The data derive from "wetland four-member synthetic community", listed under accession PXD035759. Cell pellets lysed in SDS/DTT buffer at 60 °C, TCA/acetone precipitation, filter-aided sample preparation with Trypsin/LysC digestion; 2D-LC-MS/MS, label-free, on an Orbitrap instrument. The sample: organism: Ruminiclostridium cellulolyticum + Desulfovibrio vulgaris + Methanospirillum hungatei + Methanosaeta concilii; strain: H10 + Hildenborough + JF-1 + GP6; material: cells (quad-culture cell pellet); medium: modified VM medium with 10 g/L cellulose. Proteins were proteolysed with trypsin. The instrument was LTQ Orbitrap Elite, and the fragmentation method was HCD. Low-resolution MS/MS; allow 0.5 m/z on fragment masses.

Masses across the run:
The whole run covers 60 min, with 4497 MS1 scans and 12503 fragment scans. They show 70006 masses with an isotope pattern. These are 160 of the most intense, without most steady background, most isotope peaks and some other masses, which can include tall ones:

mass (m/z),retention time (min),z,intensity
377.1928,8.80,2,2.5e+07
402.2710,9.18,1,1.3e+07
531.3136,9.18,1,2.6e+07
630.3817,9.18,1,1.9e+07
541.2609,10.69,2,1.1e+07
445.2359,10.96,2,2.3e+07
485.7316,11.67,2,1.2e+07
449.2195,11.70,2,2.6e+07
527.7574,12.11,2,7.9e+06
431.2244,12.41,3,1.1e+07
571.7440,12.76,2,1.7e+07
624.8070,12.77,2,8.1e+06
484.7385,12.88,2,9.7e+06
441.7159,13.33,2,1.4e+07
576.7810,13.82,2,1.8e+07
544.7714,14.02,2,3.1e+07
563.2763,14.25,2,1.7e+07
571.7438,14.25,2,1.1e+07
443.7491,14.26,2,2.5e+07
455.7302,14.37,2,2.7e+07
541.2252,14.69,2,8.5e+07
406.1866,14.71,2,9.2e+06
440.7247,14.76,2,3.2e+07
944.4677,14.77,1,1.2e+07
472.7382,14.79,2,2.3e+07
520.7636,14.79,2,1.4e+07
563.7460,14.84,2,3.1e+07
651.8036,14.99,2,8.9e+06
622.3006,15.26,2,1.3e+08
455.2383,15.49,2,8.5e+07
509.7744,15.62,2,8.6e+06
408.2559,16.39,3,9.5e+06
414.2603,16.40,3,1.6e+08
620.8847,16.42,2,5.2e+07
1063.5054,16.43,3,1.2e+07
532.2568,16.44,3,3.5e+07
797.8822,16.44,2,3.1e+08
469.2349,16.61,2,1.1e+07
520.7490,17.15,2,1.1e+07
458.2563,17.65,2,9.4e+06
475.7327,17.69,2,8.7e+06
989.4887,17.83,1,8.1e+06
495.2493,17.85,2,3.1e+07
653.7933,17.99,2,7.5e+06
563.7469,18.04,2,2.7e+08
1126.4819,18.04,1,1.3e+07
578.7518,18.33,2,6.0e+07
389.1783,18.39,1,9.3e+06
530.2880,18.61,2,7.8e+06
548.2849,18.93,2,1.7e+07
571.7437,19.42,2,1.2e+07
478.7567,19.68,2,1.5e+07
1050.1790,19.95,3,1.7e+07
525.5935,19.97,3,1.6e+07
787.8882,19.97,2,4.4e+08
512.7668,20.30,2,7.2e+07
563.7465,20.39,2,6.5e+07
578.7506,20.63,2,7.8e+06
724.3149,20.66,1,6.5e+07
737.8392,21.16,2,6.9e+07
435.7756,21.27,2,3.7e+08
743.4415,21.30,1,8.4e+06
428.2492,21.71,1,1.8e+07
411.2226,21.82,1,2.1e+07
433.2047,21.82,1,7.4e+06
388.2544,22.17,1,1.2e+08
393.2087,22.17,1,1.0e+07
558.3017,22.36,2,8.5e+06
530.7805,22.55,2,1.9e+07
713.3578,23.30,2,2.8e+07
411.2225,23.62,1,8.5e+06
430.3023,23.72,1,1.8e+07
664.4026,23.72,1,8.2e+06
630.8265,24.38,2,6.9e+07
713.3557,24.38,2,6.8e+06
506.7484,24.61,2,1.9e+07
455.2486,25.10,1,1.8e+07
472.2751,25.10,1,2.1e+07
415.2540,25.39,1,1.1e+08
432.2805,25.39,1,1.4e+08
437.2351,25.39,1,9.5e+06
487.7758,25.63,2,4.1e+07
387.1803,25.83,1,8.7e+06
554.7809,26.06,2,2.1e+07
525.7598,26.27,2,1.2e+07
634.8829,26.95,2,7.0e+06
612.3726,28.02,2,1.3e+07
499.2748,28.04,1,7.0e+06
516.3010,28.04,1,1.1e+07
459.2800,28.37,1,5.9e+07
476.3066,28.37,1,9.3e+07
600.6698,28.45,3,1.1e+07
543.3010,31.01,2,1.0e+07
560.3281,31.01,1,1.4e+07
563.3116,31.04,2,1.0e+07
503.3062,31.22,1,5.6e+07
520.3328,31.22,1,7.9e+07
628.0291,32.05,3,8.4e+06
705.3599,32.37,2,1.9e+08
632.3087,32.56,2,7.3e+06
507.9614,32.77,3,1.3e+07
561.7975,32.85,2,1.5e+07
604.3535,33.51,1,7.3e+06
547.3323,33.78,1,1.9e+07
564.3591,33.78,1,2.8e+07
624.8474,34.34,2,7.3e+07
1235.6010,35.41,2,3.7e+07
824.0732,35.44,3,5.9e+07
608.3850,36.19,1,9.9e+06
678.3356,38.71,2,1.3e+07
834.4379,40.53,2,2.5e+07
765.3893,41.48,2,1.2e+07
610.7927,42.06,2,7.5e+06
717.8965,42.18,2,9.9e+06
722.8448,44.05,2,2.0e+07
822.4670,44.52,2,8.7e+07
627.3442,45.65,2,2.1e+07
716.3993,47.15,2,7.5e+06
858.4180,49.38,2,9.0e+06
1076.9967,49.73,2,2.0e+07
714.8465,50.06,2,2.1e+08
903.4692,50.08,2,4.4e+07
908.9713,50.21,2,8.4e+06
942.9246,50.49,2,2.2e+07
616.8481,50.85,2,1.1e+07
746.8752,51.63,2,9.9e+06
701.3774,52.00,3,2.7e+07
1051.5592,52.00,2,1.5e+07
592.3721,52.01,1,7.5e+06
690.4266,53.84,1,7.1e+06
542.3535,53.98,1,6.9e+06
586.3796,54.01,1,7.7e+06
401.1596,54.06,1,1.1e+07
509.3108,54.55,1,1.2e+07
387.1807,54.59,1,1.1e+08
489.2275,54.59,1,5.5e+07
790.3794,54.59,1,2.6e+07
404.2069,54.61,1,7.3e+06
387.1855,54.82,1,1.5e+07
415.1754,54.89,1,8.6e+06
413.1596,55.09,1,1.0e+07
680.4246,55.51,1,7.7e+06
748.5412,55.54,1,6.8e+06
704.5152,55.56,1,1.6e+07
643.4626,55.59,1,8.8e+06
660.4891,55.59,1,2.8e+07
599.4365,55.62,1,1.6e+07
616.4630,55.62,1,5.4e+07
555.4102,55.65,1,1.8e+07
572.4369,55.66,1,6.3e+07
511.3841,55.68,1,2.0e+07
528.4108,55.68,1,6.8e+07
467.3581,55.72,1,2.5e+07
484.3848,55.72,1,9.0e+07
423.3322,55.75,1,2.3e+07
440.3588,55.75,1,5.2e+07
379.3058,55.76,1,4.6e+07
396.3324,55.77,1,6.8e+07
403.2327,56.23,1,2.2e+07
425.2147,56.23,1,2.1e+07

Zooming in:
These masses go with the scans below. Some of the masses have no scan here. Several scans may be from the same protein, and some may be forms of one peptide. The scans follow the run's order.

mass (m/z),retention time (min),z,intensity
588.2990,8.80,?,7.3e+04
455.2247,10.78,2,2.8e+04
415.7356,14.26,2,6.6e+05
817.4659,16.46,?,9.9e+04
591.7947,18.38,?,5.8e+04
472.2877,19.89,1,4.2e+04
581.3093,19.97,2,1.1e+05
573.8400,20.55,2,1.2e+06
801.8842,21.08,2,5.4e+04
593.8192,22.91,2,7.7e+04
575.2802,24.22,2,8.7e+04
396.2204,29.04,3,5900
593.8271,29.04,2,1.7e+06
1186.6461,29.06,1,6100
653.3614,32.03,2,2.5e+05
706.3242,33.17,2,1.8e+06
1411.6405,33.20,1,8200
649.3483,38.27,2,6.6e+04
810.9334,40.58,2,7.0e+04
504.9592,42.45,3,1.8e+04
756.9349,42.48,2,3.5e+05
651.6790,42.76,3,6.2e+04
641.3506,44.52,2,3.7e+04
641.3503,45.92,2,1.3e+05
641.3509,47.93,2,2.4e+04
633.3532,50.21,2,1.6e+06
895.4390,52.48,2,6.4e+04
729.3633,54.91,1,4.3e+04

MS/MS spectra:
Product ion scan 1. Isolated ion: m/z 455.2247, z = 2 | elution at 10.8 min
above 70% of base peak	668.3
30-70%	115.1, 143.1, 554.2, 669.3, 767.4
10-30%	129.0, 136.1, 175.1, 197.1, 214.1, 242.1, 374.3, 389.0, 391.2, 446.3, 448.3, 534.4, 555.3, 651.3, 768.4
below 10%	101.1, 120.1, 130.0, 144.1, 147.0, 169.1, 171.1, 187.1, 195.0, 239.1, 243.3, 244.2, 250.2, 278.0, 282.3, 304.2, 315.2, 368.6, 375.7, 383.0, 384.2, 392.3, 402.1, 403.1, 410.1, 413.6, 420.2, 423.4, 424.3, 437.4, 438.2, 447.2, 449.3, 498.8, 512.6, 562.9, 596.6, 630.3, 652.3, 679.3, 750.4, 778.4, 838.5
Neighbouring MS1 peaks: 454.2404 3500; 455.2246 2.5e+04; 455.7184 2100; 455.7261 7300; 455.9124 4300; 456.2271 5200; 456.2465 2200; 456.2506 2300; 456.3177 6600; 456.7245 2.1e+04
Suggested sequence: AAVNYSER
Posterior probability: 0.99
Alternative assignments: none
Protein: ATPase AAA-2 domain protein (Ccel_2116, B8I428)
Peak annotations: y5+ = 668.3, y4+ = 554.2, b2+ = 143.1, y6+ = 767.4, y5+ isotope = 669.3, a2+ = 115.1, y3+ = 391.2, y5-NH3+ = 651.3, y1+ = 175.1, a3+ = 214.1, parent-H2O++ = 446.3, y6+ isotope = 768.4, y4+ isotope = 555.3, Imm-Y = 136.1, b3+ = 242.1, y6++ = 384.2, y3+ isotope = 392.3, y2+ = 304.2, y7+ = 838.5, y5-NH3+ isotope = 652.3, y6-NH3+ = 750.4

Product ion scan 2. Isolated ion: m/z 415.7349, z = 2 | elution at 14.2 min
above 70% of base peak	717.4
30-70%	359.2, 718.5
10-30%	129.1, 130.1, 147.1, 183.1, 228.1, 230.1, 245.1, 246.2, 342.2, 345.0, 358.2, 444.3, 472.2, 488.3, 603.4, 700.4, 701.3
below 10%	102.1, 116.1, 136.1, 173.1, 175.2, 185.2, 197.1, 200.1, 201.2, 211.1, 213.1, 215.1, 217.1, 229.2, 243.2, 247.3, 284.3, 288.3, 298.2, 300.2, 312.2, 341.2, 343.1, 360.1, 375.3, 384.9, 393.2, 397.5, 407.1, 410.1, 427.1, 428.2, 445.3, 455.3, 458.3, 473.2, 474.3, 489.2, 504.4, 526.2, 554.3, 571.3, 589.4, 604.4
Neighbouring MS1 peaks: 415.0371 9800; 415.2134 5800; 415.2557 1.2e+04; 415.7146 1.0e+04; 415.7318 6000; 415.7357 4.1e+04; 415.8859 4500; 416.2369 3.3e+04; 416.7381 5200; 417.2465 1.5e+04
Suggested sequence: INDEIVK
Posterior probability: 0.98
Alternative assignments: none
Protein: ATPase AAA-2 domain protein (Ccel_2116, B8I428)
Peak annotations: y6+ = 717.4, y3+ or y6++ = 359.2, y6+ isotope = 718.5, y1+ = 147.1, y2+ = 246.2, y6-NH3+ = 700.4, y5+ = 603.4, b4+ = 472.2, y1-H2O+ = 129.1, b2+ = 228.1, y4+ = 488.3, y3-NH3+ = 342.2, y6-NH3+ isotope = 701.3, y4++ = 245.1, b4-NH3+ = 455.3, y5+ isotope = 604.4, b4+ isotope = 473.2, b2-NH3+ = 211.1, a2+ = 200.1, y4+ isotope = 489.2, y3-H2O+ = 341.2

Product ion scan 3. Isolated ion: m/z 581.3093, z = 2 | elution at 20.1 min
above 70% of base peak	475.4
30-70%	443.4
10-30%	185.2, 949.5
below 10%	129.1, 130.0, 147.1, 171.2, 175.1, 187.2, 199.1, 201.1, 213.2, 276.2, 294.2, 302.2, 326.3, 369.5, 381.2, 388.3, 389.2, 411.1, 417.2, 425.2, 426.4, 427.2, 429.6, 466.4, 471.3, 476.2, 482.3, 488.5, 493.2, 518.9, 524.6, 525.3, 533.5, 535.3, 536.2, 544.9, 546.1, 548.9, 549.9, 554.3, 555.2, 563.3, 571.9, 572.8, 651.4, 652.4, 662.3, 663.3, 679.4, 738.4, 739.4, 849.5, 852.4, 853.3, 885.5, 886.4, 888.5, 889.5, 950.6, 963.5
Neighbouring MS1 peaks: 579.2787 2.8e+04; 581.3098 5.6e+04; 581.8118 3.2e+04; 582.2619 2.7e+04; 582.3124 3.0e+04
Suggested sequence: IVPGM(+15.99)LM(+15.99)AAAR
Posterior probability: 0.98
Alternative assignments: none
Protein: Dihydroxy-acid dehydratase (ilvD, B8I5A9)
Peak annotations: y9++ = 475.4, a2+ = 185.2, y9+ = 949.5, y9+ isotope = 950.6, y8+ = 852.4, b2+ = 213.2, y1+ = 175.1, y5+ = 535.3, a9+ = 888.5, y8+ isotope = 853.3

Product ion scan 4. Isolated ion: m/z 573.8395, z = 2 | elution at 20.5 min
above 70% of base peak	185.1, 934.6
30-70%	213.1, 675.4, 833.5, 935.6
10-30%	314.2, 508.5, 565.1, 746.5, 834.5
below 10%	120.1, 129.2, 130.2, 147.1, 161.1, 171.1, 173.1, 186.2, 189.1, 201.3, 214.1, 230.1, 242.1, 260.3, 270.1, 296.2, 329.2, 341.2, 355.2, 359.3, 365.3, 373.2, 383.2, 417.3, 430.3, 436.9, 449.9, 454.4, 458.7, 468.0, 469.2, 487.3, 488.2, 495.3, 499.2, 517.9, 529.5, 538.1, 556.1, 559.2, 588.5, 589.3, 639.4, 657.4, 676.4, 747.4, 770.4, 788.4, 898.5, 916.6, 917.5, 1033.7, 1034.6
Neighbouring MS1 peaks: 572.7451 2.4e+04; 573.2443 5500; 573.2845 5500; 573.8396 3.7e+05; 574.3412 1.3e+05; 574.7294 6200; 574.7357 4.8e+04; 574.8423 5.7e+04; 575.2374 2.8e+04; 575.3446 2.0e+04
Suggested sequence: LVTSASTGAVLK
Posterior probability: 0.99
Alternative assignments: none
Protein: Dihydroxy-acid dehydratase (ilvD, B8I5A9)
Peak annotations: y10+ = 934.6, a2+ = 185.1, b2+ = 213.1, y10+ isotope = 935.6, y7+ = 675.4, y9+ = 833.5, y8+ = 746.5, parent-H2O++ = 565.1, y9+ isotope = 834.5, y11-H2O++ = 508.5, b3+ = 314.2, y7+ isotope = 676.4, y5+ = 487.3, y6+ = 588.5, y11+ = 1033.7, y2+ = 260.3, y3+ = 359.3, y10-H2O+ = 916.6, y8+ isotope = 747.4, y4+ = 430.3, b5-H2O+ = 454.4, b4-H2O+ = 383.2, y1+ = 147.1, y6+ isotope = 589.3, y7-H2O+ = 657.4, y1-H2O+ = 129.2, y5+ isotope = 488.2, y9++ = 417.3, b3-H2O+ = 296.2, y11+ isotope = 1034.6, b9+ = 788.4, b9-H2O+ = 770.4

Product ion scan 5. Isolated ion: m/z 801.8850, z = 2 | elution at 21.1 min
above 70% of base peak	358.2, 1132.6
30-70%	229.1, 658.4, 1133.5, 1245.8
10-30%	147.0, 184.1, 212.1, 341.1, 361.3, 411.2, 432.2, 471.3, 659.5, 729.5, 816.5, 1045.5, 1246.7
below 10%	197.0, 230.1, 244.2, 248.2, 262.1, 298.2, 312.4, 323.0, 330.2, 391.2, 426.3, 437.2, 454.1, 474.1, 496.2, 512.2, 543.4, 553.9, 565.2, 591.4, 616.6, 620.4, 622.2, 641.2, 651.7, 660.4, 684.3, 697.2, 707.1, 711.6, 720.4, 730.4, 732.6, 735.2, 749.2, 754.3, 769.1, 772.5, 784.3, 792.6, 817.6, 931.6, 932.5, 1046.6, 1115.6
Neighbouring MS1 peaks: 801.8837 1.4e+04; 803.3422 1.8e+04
Suggested sequence: NNEISNDSAPEALTK
Posterior probability: 0.99
Alternative assignments: none
Protein: Transcriptional regulator, TetR family (Ccel_1059, B8I9F9)
Peak annotations: b3+ = 358.2, y11+ = 1132.6, y6+ = 658.4, b2+ = 229.1, y11+ isotope = 1133.5, y12+ = 1245.8, b2-NH3+ = 212.1, b3-NH3+ = 341.1, y12+ isotope = 1246.7, y4+ = 432.2, y10+ = 1045.5, y7+ = 729.5, y6+ isotope = 659.5, y8+ = 816.5, y3+ = 361.3, y1+ = 147.0, b4+ = 471.3, y9+ = 931.6, y11-NH3+ = 1115.6, y2+ = 248.2, y10+ isotope = 1046.6, y8+ isotope = 817.6, y7+ isotope = 730.4, y5-H2O+ = 543.4, a3+ = 330.2

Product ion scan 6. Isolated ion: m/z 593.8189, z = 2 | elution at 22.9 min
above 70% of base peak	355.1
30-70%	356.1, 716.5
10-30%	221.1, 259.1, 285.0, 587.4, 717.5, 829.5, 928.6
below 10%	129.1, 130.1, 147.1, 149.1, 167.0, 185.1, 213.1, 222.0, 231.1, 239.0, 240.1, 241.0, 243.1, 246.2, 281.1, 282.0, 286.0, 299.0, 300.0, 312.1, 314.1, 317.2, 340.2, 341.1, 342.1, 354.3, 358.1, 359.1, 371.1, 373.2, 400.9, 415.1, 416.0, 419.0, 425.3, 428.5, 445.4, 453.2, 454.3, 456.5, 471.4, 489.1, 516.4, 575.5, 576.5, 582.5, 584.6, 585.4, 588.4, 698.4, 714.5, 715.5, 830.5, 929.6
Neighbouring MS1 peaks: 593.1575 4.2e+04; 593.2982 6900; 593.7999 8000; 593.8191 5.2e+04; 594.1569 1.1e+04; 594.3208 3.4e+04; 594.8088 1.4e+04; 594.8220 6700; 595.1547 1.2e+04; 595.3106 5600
Suggested sequence: EEADAILGQLK
Posterior probability: 0.45
Alternative assignments: none
Protein: Glutamine--fructose-6-phosphate aminotransferase [isomerizing] (glmS, B8I0I7), if the peptide is right
Peak annotations: b2+ = 259.1, y9+ = 928.6, parent-H2O++ = 584.6, a2+ = 231.1, b2-H2O+ = 241.0, b5+ = 516.4, y9+ isotope = 929.6, y1+ = 147.1, b3-H2O+ = 312.1, y2-NH3+ = 243.1, y1-H2O+ = 129.1

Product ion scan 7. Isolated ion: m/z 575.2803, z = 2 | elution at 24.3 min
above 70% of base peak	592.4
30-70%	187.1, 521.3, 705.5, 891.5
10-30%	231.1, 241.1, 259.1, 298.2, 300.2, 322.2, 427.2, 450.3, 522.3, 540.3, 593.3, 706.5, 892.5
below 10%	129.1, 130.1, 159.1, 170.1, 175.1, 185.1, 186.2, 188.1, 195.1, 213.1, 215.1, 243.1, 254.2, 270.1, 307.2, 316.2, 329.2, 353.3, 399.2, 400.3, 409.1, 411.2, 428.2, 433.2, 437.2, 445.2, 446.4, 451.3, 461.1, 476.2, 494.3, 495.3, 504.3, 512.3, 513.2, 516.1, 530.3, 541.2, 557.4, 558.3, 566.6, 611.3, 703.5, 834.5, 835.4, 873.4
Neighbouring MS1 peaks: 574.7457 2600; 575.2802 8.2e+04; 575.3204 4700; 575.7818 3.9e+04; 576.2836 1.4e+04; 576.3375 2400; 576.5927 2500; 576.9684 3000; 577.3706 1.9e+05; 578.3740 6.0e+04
Suggested sequence: EEGELAAQFR
Posterior probability: 0.99
Alternative assignments: none
Protein: Thioredoxin (Ccel_2211, B8I4P9)
Peak annotations: y5+ = 592.4, y6+ = 705.5, y4+ = 521.3, y8+ = 891.5, b4-H2O+ = 427.2, y5+ isotope = 593.3, a2+ = 231.1, b2-H2O+ = 241.1, y6+ isotope = 706.5, y8+ isotope = 892.5, y4+ isotope = 522.3, y3+ = 450.3, b2+ = 259.1, b5-H2O+ = 540.3, y2+ = 322.2, b3-H2O+ = 298.2, y1+ = 175.1, y7+ = 834.5, b3+ = 316.2, b4+ = 445.2, y4-NH3+ = 504.3, b6-H2O+ = 611.3, b5-H2O+ isotope = 541.2, y3+ isotope = 451.3, y7+ isotope = 835.4, b5+ = 558.3, y8-H2O+ = 873.4, a5+ = 530.3

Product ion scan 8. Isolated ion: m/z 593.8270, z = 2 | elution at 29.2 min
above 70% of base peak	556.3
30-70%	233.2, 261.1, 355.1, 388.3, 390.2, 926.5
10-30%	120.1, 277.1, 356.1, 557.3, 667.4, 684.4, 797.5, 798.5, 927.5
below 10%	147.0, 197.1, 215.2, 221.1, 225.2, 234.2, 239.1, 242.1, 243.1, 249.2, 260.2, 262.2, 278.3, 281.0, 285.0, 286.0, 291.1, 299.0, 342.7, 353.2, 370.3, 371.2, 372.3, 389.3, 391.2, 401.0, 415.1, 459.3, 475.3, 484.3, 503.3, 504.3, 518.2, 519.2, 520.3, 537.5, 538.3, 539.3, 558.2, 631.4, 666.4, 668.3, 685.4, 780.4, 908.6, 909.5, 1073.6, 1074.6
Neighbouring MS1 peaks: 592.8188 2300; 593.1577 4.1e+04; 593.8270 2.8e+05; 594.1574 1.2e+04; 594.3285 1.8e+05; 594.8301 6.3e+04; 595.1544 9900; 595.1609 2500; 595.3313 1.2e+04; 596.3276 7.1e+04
Suggested sequence: LFELQPAPGSK
Posterior probability: 0.99
Alternative assignments: none
Protein: Large ribosomal subunit protein uL15 (rplO, B8I7Z8)
Peak annotations: y6+ = 556.3, a2+ = 233.2, y4+ = 388.3, y9+ = 926.5, b2+ = 261.1, b3+ = 390.2, y7-NH3+ = 667.4, y8+ = 797.5, Imm-F = 120.1, y6+ isotope = 557.3, y9+ isotope = 927.5, y8+ isotope = 798.5, y7+ = 684.4, b4+ = 503.3, y7-H2O+ = 666.4, y4+ isotope = 389.3, y4-NH3+ = 371.2, b3+ isotope = 391.2, y2+ = 234.2, y10+ = 1073.6, y7-NH3+ isotope = 668.3, y5+ = 459.3, y9-H2O+ = 908.6, y4-H2O+ = 370.3, a4+ = 475.3, b5+ = 631.4, y10+ isotope = 1074.6, b4+ isotope = 504.3, y7+ isotope = 685.4, y6-H2O+ = 538.3, y10++ = 537.5, y3+ = 291.1, y8-NH3+ = 780.4

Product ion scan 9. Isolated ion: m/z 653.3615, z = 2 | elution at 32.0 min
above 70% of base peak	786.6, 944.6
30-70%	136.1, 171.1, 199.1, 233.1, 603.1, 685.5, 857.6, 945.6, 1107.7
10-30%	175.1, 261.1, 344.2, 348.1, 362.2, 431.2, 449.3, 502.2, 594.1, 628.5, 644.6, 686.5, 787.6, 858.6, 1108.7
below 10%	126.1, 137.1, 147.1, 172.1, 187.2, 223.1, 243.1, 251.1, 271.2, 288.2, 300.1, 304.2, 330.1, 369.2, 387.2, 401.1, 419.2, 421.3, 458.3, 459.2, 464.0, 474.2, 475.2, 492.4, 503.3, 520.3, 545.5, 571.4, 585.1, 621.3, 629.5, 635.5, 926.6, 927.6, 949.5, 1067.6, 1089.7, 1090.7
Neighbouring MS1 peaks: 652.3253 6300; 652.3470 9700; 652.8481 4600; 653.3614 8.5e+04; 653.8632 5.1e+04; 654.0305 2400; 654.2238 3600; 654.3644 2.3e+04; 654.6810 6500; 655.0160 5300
Suggested sequence: TPYSATGGIAVLR
Posterior probability: 0.99
Alternative assignments: none
Protein: Dihydroxy-acid dehydratase (ilvD, B8I5A9)
Peak annotations: y10+ = 944.6, y8+ = 786.6, y11+ = 1107.7, y7+ = 685.5, y9+ = 857.6, Imm-Y = 136.1, y10+ isotope = 945.6, a2+ = 171.1, y12++ = 603.1, b2+ = 199.1, y11+ isotope = 1108.7, y8+ isotope = 787.6, y12-H2O++ = 594.1, b3+ = 362.2, parent-H2O++ = 644.6, y9+ isotope = 858.6, b5-H2O+ = 502.2, b4+ = 449.3, y7+ isotope = 686.5, y6+ = 628.5, b3-H2O+ = 344.2, b4-H2O+ = 431.2, y1+ = 175.1, y4+ = 458.3, y10-H2O+ = 926.6, y2+ = 288.2, y3+ = 387.2, b5+ = 520.3, y11-H2O+ = 1089.7, b5-H2O+ isotope = 503.3, y5+ = 571.4, b6+ = 621.3, y4+ isotope = 459.2, a5+ = 492.4, y6+ isotope = 629.5, y2-NH3+ = 271.2, a4+ = 421.3

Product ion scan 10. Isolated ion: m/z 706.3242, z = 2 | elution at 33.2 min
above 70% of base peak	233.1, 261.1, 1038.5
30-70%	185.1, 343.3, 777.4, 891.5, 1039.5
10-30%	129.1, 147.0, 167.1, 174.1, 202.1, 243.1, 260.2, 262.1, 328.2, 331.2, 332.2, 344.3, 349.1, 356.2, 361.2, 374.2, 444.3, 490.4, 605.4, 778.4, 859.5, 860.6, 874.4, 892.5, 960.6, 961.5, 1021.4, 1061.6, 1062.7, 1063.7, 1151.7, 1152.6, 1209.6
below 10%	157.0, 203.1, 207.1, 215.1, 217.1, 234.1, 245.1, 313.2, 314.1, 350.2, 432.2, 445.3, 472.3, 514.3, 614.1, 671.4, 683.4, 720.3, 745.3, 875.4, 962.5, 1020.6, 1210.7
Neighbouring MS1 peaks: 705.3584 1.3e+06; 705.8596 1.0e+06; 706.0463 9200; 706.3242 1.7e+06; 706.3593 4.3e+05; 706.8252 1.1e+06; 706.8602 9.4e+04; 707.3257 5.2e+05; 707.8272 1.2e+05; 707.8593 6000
Suggested sequence: EMIFNGDDETLK
Posterior probability: 0.99
Alternative assignments: none
Protein: Malonyl CoA-acyl carrier protein transacylase (Ccel_0683, B8I7Q6)
Peak annotations: y9+ = 1038.5, b2+ = 261.1, a2+ = 233.1, y8+ = 891.5, y7+ = 777.4, y3-H2O+ = 343.3, y9+ isotope = 1039.5, y8+ isotope = 892.5, y10+ = 1151.7, y8-NH3+ = 874.4, y1+ = 147.0, b3+ = 374.2, y7+ isotope = 778.4, y9-NH3+ = 1021.4, y5+ = 605.4, b3-H2O+ = 356.2, y2+ = 260.2, b2-H2O+ = 243.1, y1-H2O+ = 129.1, y4+ = 490.4, y3+ = 361.2, y4-H2O+ = 472.3, y9-H2O+ = 1020.6, y6+ = 720.3, y8-NH3+ isotope = 875.4

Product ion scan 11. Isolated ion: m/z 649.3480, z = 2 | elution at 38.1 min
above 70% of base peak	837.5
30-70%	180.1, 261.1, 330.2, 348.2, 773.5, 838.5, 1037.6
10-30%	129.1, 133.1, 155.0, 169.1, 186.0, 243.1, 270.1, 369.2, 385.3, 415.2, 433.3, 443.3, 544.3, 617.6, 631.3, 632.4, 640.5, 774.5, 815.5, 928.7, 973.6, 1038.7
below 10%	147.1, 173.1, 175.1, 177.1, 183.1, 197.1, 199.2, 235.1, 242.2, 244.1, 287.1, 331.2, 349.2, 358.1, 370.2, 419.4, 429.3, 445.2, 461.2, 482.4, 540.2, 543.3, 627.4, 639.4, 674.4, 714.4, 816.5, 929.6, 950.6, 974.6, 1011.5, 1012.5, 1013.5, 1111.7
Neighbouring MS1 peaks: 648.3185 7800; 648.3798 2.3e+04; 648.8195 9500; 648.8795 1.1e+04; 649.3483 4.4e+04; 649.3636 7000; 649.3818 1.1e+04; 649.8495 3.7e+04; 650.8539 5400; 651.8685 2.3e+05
Suggested sequence: IM(+15.99)SIPTVM(+15.99)VFK
Posterior probability: 0.99
Alternative assignments: none
Protein: Thioredoxin (Ccel_2211, B8I4P9)
Peak annotations: y7+ = 837.5, y7+ isotope = 838.5, b3+ = 348.2, b2+ = 261.1, y9+ = 1037.6, b3-H2O+ = 330.2, b4-H2O+ = 443.3, y9+ isotope = 1038.7, a4+ = 433.3, b2-H2O+ = 243.1, parent-H2O++ = 640.5, y1-H2O+ = 129.1, y4+ or b5-H2O+ = 540.2, b4+ = 461.2, y8+ = 950.6, y1+ = 147.1, y5+ = 639.4, y7++ = 419.4

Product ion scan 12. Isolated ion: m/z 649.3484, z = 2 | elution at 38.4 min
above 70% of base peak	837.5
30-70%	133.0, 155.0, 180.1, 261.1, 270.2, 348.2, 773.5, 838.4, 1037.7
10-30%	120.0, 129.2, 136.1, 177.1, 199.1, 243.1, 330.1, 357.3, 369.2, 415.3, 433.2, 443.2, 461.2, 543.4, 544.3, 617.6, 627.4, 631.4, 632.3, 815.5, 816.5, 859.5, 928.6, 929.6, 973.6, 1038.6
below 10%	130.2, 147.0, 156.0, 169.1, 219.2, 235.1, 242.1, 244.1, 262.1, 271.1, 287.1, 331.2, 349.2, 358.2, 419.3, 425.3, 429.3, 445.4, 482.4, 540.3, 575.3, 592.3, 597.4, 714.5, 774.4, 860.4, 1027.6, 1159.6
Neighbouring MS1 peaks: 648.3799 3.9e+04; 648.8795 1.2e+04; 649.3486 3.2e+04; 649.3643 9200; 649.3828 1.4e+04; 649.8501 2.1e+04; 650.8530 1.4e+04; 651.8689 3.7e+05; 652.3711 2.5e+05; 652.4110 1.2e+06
The same precursor as scan 11 and at about the same time. The peaks in common include scan 11's b2+, b3+, b4+, y1+, y7+, y7++ and y9+.
Suggested sequence: IM(+15.99)SIPTVM(+15.99)VFK
Posterior probability: 0.98
Alternative assignments: none
Protein: Thioredoxin (Ccel_2211, B8I4P9)
Peak annotations: y7+ = 837.5, b3+ = 348.2, b2+ = 261.1, y7+ isotope = 838.4, y9+ = 1037.7, b3-H2O+ = 330.1, b4-H2O+ = 443.2, y9+ isotope = 1038.6, b4+ = 461.2, b2-H2O+ = 243.1, y1-H2O+ = 129.2, Imm-F = 120.0, a4+ = 433.2, y7++ = 419.3, y1+ = 147.0

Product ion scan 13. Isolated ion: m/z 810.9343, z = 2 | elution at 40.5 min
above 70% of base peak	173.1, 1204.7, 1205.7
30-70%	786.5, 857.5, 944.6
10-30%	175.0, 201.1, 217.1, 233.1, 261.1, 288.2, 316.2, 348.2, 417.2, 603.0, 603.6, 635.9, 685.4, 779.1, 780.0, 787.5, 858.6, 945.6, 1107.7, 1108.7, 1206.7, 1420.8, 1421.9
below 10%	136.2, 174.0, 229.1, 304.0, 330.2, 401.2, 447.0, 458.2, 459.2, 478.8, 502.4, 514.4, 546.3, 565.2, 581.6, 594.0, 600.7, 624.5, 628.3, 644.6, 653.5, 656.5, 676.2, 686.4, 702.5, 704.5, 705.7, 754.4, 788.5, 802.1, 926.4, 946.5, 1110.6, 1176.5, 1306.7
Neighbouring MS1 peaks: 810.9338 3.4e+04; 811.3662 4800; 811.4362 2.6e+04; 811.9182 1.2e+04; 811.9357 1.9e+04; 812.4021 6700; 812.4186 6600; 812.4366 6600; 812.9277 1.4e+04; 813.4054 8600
Relative to scan 9, the neutral mass is about 315.15 Da heavier. The peaks in common include scan 9's y4+, y6+, y7+, y8+, y9+, y10+, y11+ and y12++. Shifted by that mass: scan 9's b2+ to 514.4 (b5+ here).
Suggested sequence: SIDTPYSATGGIAVLR
Posterior probability: 0.99
Alternative assignments: none
Protein: Dihydroxy-acid dehydratase (ilvD, B8I5A9)
Peak annotations: y12+ = 1204.7, a2+ = 173.1, y12+ isotope = 1205.7, y10+ = 944.6, y8+ = 786.5, y9+ = 857.5, b2+ = 201.1, y12++ = 603.0, y7+ = 685.4, b3+ = 316.2, y10+ isotope = 945.6, b4+ = 417.2, y9+ isotope = 858.6, y8+ isotope = 787.5, y11+ = 1107.7, y11+ isotope = 1108.7, y2+ = 288.2, y14+ = 1420.8, y1+ = 175.0, y6+ = 628.3, y12-H2O++ = 594.0, y4+ = 458.2, parent-H2O++ = 802.1, y13++ = 653.5, y7+ isotope = 686.4, b5+ = 514.4, Imm-Y = 136.2, y13-H2O++ = 644.6

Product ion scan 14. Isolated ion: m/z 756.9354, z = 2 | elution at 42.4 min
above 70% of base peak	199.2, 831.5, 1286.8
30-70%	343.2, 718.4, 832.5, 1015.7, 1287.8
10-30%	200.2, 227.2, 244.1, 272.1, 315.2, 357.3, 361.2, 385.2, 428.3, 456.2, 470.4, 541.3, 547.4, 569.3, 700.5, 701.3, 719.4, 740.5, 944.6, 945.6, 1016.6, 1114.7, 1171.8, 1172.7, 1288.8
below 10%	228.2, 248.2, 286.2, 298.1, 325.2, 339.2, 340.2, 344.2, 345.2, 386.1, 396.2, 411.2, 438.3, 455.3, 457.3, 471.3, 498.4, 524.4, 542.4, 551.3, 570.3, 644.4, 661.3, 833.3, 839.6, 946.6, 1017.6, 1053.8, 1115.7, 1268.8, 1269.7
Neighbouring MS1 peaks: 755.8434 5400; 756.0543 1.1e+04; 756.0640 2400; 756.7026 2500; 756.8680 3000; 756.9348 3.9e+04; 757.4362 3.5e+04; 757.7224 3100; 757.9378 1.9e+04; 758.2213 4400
Suggested sequence: IIDGVAILGNGELTK
Posterior probability: 0.99
Alternative assignments: none
Protein: Large ribosomal subunit protein uL15 (rplO, B8I7Z8)
Peak annotations: a2+ = 199.2, y13+ = 1286.8, y8+ = 831.5, y10+ = 1015.7, y13+ isotope = 1287.8, y7+ = 718.4, y8+ isotope = 832.5, b2+ = 227.2, y9+ = 944.6, y10+ isotope = 1016.6, y7+ isotope = 719.4, b6+ = 569.3, y12+ = 1171.8, y11+ = 1114.7, y14++ = 700.5, a6+ = 541.3, y12+ isotope = 1172.7, y5+ = 547.4, y3+ = 361.2, a5+ = 470.4, b3-NH3+ = 325.2, y2+ = 248.2, y6+ = 661.3, b6+ isotope = 570.3, y13-H2O+ = 1268.8, b5+ = 498.4, y11+ isotope = 1115.7, b6-H2O+ = 551.3, y6-NH3+ = 644.4

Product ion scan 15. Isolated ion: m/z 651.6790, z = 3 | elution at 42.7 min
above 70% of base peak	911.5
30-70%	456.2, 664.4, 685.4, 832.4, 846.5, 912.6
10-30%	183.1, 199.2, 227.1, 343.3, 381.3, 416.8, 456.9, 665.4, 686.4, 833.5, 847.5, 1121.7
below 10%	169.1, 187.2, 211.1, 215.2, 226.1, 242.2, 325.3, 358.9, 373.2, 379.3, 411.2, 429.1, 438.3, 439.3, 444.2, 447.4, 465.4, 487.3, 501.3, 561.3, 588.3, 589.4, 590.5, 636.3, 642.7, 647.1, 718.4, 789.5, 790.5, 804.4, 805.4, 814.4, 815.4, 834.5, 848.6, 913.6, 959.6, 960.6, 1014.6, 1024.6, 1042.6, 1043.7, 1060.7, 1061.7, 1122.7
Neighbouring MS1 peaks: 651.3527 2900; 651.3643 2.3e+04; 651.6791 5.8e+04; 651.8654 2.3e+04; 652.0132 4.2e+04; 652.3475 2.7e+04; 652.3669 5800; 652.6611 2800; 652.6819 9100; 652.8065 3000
Suggested sequence: no reliable match

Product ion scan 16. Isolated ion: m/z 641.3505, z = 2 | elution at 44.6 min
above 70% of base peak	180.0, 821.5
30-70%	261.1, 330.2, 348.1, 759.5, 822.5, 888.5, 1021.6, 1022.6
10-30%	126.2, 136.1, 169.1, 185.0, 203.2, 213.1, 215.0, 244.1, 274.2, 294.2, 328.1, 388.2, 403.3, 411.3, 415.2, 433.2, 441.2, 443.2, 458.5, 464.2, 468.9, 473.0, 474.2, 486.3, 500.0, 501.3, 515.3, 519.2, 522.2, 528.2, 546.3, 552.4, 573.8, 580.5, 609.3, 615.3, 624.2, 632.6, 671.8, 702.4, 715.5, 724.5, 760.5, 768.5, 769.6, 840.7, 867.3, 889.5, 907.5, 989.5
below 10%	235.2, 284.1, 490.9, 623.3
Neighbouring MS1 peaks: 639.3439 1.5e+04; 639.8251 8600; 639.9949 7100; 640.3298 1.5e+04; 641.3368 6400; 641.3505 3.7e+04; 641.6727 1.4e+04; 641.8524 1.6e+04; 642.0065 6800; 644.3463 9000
Relative to scan 11, this peptide measures about 15.99 Da lighter. The peaks in common include that scan's b2+ and b3+. Shifted by that mass, divided by the ion's charge: that scan's y5+ to 623.3, y7+ to 821.5, y7++ to 411.3, y9+ to 1021.6.
Suggested sequence: IM(+15.99)SIPTVMVFK
Posterior probability: 0.99
Alternative assignments: none
Protein: Thioredoxin (Ccel_2211, B8I4P9)
Peak annotations: y7+ = 821.5, y9+ = 1021.6, b2+ = 261.1, y7+ isotope = 822.5, y9+ isotope = 1022.6, b3-H2O+ = 330.2, b3+ = 348.1, y2+ = 294.2, a4+ = 433.2, y7++ = 411.3, b4-H2O+ = 443.2, y6+ = 724.5, parent-H2O++ = 632.6, y5+ = 623.3

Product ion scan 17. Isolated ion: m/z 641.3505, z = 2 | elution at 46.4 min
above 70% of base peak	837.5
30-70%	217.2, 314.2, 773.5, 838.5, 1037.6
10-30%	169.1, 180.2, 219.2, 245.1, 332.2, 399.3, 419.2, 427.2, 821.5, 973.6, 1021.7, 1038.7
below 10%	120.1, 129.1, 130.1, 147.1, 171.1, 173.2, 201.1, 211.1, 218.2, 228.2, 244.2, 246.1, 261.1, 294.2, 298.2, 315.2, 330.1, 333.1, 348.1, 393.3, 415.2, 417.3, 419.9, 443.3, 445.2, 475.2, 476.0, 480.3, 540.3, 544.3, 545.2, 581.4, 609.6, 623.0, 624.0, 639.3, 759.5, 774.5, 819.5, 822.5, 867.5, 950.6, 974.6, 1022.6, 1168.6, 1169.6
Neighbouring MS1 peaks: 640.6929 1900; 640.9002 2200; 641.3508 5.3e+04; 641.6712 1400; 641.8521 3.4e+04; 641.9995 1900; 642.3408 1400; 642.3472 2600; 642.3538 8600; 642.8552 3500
Compared with scan 11, the neutral mass is about 15.99 Da lighter. Shared peaks include scan 11's y1+, y5+, y7+, y7++, y8+ and y9+. Shifted by that mass: that scan's b2+ to 245.1, b3+ to 332.2, b4+ to 445.2.
Suggested sequence: IMSIPTVM(+15.99)VFK
Posterior probability: 0.99
Alternative assignments: none
Protein: Thioredoxin (Ccel_2211, B8I4P9)
Peak annotations: y7+ = 837.5, a2+ = 217.2, b3-H2O+ = 314.2, y7+ isotope = 838.5, y9+ = 1037.6, b2+ = 245.1, b3+ = 332.2, y9+ isotope = 1038.7, y7++ = 419.2, b4-H2O+ = 427.2, a4+ = 417.3, y8+ = 950.6, b4+ = 445.2, y10+ = 1168.6, y1-H2O+ = 129.1, y4+ = 540.3, y3+ = 393.3, y7-H2O+ = 819.5, y2+ = 294.2, y10+ isotope = 1169.6, y1+ = 147.1, y8++ = 476.0, Imm-F = 120.1, y5+ = 639.3

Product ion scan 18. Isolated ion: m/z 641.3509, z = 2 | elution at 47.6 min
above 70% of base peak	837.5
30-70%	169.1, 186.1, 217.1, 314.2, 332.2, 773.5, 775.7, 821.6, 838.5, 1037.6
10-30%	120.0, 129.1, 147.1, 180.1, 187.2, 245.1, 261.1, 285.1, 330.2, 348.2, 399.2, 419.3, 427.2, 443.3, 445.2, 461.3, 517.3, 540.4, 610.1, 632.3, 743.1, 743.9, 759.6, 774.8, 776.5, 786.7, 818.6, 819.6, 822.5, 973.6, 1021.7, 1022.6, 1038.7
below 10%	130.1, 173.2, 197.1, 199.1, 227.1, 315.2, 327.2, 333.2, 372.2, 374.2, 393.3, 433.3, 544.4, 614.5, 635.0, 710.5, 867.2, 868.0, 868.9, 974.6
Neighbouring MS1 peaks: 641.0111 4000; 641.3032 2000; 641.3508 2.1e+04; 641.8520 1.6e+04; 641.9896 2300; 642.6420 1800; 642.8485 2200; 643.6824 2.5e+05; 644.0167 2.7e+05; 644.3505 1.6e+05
Same precursor as scan 17. Shared peaks include that scan's b3+, b4+, y1+, y3+, y4+, y7+, y7++ and y9+.
Suggested sequence: IMSIPTVM(+15.99)VFK
Posterior probability: 0.99
Alternative assignments: none
Protein: Thioredoxin (Ccel_2211, B8I4P9)
Peak annotations: y7+ = 837.5, b3-H2O+ = 314.2, a2+ = 217.1, y9+ = 1037.6, b3+ = 332.2, y7+ isotope = 838.5, b2+ = 245.1, y7++ = 419.3, b4-H2O+ = 427.2, y1+ = 147.1, y9+ isotope = 1038.7, y1-H2O+ = 129.1, b4+ = 445.2, Imm-F = 120.0, parent-H2O++ = 632.3, y4+ = 540.4, b2-H2O+ = 227.1, y3+ = 393.3

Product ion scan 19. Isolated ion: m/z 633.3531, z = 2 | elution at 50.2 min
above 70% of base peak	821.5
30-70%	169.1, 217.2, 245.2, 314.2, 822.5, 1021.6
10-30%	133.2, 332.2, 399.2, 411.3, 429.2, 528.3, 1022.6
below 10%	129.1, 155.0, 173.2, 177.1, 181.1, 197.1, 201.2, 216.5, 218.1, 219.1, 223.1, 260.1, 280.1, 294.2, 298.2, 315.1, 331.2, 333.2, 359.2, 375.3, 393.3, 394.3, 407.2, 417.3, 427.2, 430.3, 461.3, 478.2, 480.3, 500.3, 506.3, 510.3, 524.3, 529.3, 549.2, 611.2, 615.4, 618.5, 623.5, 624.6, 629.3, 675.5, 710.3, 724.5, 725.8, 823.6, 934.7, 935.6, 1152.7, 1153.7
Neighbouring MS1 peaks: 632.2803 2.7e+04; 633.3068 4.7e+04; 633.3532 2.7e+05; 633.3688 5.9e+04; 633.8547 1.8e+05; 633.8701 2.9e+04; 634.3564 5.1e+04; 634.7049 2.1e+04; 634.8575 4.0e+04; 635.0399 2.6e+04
Against scan 16, the neutral mass is about 15.99 Da lighter. The peaks in common include scan 16's y2+, y5+, y7+, y7++ and y9+. Shifted by that mass: scan 16's b2+ to 245.2, b3+ to 332.2.
Suggested sequence: IMSIPTVMVFK
Posterior probability: 0.99
Alternative assignments: none
Protein: Thioredoxin (Ccel_2211, B8I4P9)
Peak annotations: y7+ = 821.5, a2+ = 217.2, y9+ = 1021.6, b3-H2O+ = 314.2, y7+ isotope = 822.5, b2+ = 245.2, y9+ isotope = 1022.6, b3+ = 332.2, y7++ = 411.3, b4-H2O+ = 427.2, y10+ = 1152.7, a4+ = 417.3, y8+ = 934.7, y3+ = 393.3, y10+ isotope = 1153.7, y4-H2O+ = 506.3, y2+ = 294.2, y5+ = 623.5, y8+ isotope = 935.6, y1-H2O+ = 129.1, a6+ = 615.4, y3-H2O+ = 375.3

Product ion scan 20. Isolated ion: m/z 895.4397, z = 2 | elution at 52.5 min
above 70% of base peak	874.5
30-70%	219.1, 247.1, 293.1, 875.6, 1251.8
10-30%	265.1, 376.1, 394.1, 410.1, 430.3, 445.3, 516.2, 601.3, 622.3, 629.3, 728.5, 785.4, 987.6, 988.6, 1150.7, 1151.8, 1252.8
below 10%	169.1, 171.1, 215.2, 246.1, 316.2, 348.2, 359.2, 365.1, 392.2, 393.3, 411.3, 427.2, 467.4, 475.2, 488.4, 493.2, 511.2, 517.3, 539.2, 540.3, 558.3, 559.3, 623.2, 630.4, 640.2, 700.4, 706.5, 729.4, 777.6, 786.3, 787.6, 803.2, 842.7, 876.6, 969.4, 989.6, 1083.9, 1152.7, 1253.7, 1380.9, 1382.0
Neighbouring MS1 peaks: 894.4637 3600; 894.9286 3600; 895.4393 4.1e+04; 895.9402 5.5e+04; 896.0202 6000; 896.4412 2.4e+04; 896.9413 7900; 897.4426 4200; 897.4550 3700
Suggested sequence: DMYETYLPAFEALVK
Posterior probability: 0.99
Alternative assignments: none
Protein: Glycoside hydrolase family 3 domain protein (Ccel_0203, B8I510)
Peak annotations: y8+ = 874.5, y8+ isotope = 875.6, b2+ = 247.1, a2+ = 219.1, y11+ = 1251.8, y9+ = 987.6, y10+ = 1150.7, y11+ isotope = 1252.8, y9+ isotope = 988.6, b5-H2O+ = 622.3, b3+ = 410.1, y4+ = 430.3, y10+ isotope = 1151.8, b6-H2O+ = 785.4, y6+ = 706.5, b4+ = 539.2, a4+ = 511.2, b3-H2O+ = 392.2, y3+ = 359.2, y5+ = 559.3, y12+ = 1380.9, y2+ = 246.1, b6+ = 803.2, y12+ isotope = 1382.0, b5+ = 640.2

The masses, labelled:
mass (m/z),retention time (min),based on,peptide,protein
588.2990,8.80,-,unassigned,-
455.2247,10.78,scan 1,AAVNYSER,ATPase AAA-2 domain protein (B8I428)
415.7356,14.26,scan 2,INDEIVK,ATPase AAA-2 domain protein (B8I428)
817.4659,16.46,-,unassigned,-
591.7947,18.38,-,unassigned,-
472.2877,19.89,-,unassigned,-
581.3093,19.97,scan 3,IVPGM(+15.99)LM(+15.99)AAAR,ilvD
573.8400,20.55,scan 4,LVTSASTGAVLK,ilvD
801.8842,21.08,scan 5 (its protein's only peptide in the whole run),NNEISNDSAPEALTK,"Transcriptional regulator, TetR family (B8I9F9) (rests on one peptide)"
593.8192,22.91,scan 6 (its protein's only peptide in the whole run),EEADAILGQLK (only a guess),"glmS, if the peptide is right (rests on one peptide)"
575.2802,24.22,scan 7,EEGELAAQFR,Thioredoxin (B8I4P9)
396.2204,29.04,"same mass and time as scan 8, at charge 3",LFELQPAPGSK,rplO
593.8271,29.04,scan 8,LFELQPAPGSK,rplO
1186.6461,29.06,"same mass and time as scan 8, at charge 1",LFELQPAPGSK,rplO
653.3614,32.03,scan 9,TPYSATGGIAVLR,ilvD
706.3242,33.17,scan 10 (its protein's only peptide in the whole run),EMIFNGDDETLK,Malonyl CoA-acyl carrier protein transacylase (B8I7Q6) (rests on one peptide)
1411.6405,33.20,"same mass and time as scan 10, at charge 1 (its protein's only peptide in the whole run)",EMIFNGDDETLK,Malonyl CoA-acyl carrier protein transacylase (B8I7Q6) (rests on one peptide)
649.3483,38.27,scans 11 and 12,IM(+15.99)SIPTVM(+15.99)VFK,Thioredoxin (B8I4P9)
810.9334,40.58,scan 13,SIDTPYSATGGIAVLR,ilvD
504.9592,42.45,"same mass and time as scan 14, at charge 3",IIDGVAILGNGELTK,rplO
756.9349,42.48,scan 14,IIDGVAILGNGELTK,rplO
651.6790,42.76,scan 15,unassigned,-
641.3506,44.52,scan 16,IM(+15.99)SIPTVMVFK,Thioredoxin (B8I4P9)
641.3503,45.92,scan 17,IMSIPTVM(+15.99)VFK,Thioredoxin (B8I4P9)
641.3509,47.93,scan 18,IMSIPTVM(+15.99)VFK,Thioredoxin (B8I4P9)
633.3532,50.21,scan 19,IMSIPTVMVFK,Thioredoxin (B8I4P9)
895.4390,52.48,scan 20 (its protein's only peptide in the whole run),DMYETYLPAFEALVK,Glycoside hydrolase family 3 domain protein (B8I510) (rests on one peptide)
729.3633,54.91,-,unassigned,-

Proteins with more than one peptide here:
- Scans 1 and 2: 2 peptides of ATPase AAA-2 domain protein (Ccel_2116, B8I428). These scans cover residues 351-365 of its 781 residues.
- Scans 3, 4, 9 and 13: 4 peptides of Dihydroxy-acid dehydratase (ilvD, B8I5A9). These scans cover residues 122-132, 362-377 and 541-552 of its 552 residues.
- Scans 7, 11, 12, 16, 17, 18 and 19: 2 peptides of Thioredoxin (Ccel_2211, B8I4P9). These scans cover residues 63-83 of its 108 residues.
- Scans 8 and 14: 2 peptides of Large ribosomal subunit protein uL15 (rplO, B8I7Z8). These scans cover residues 3-13 and 106-120 of its 147 residues.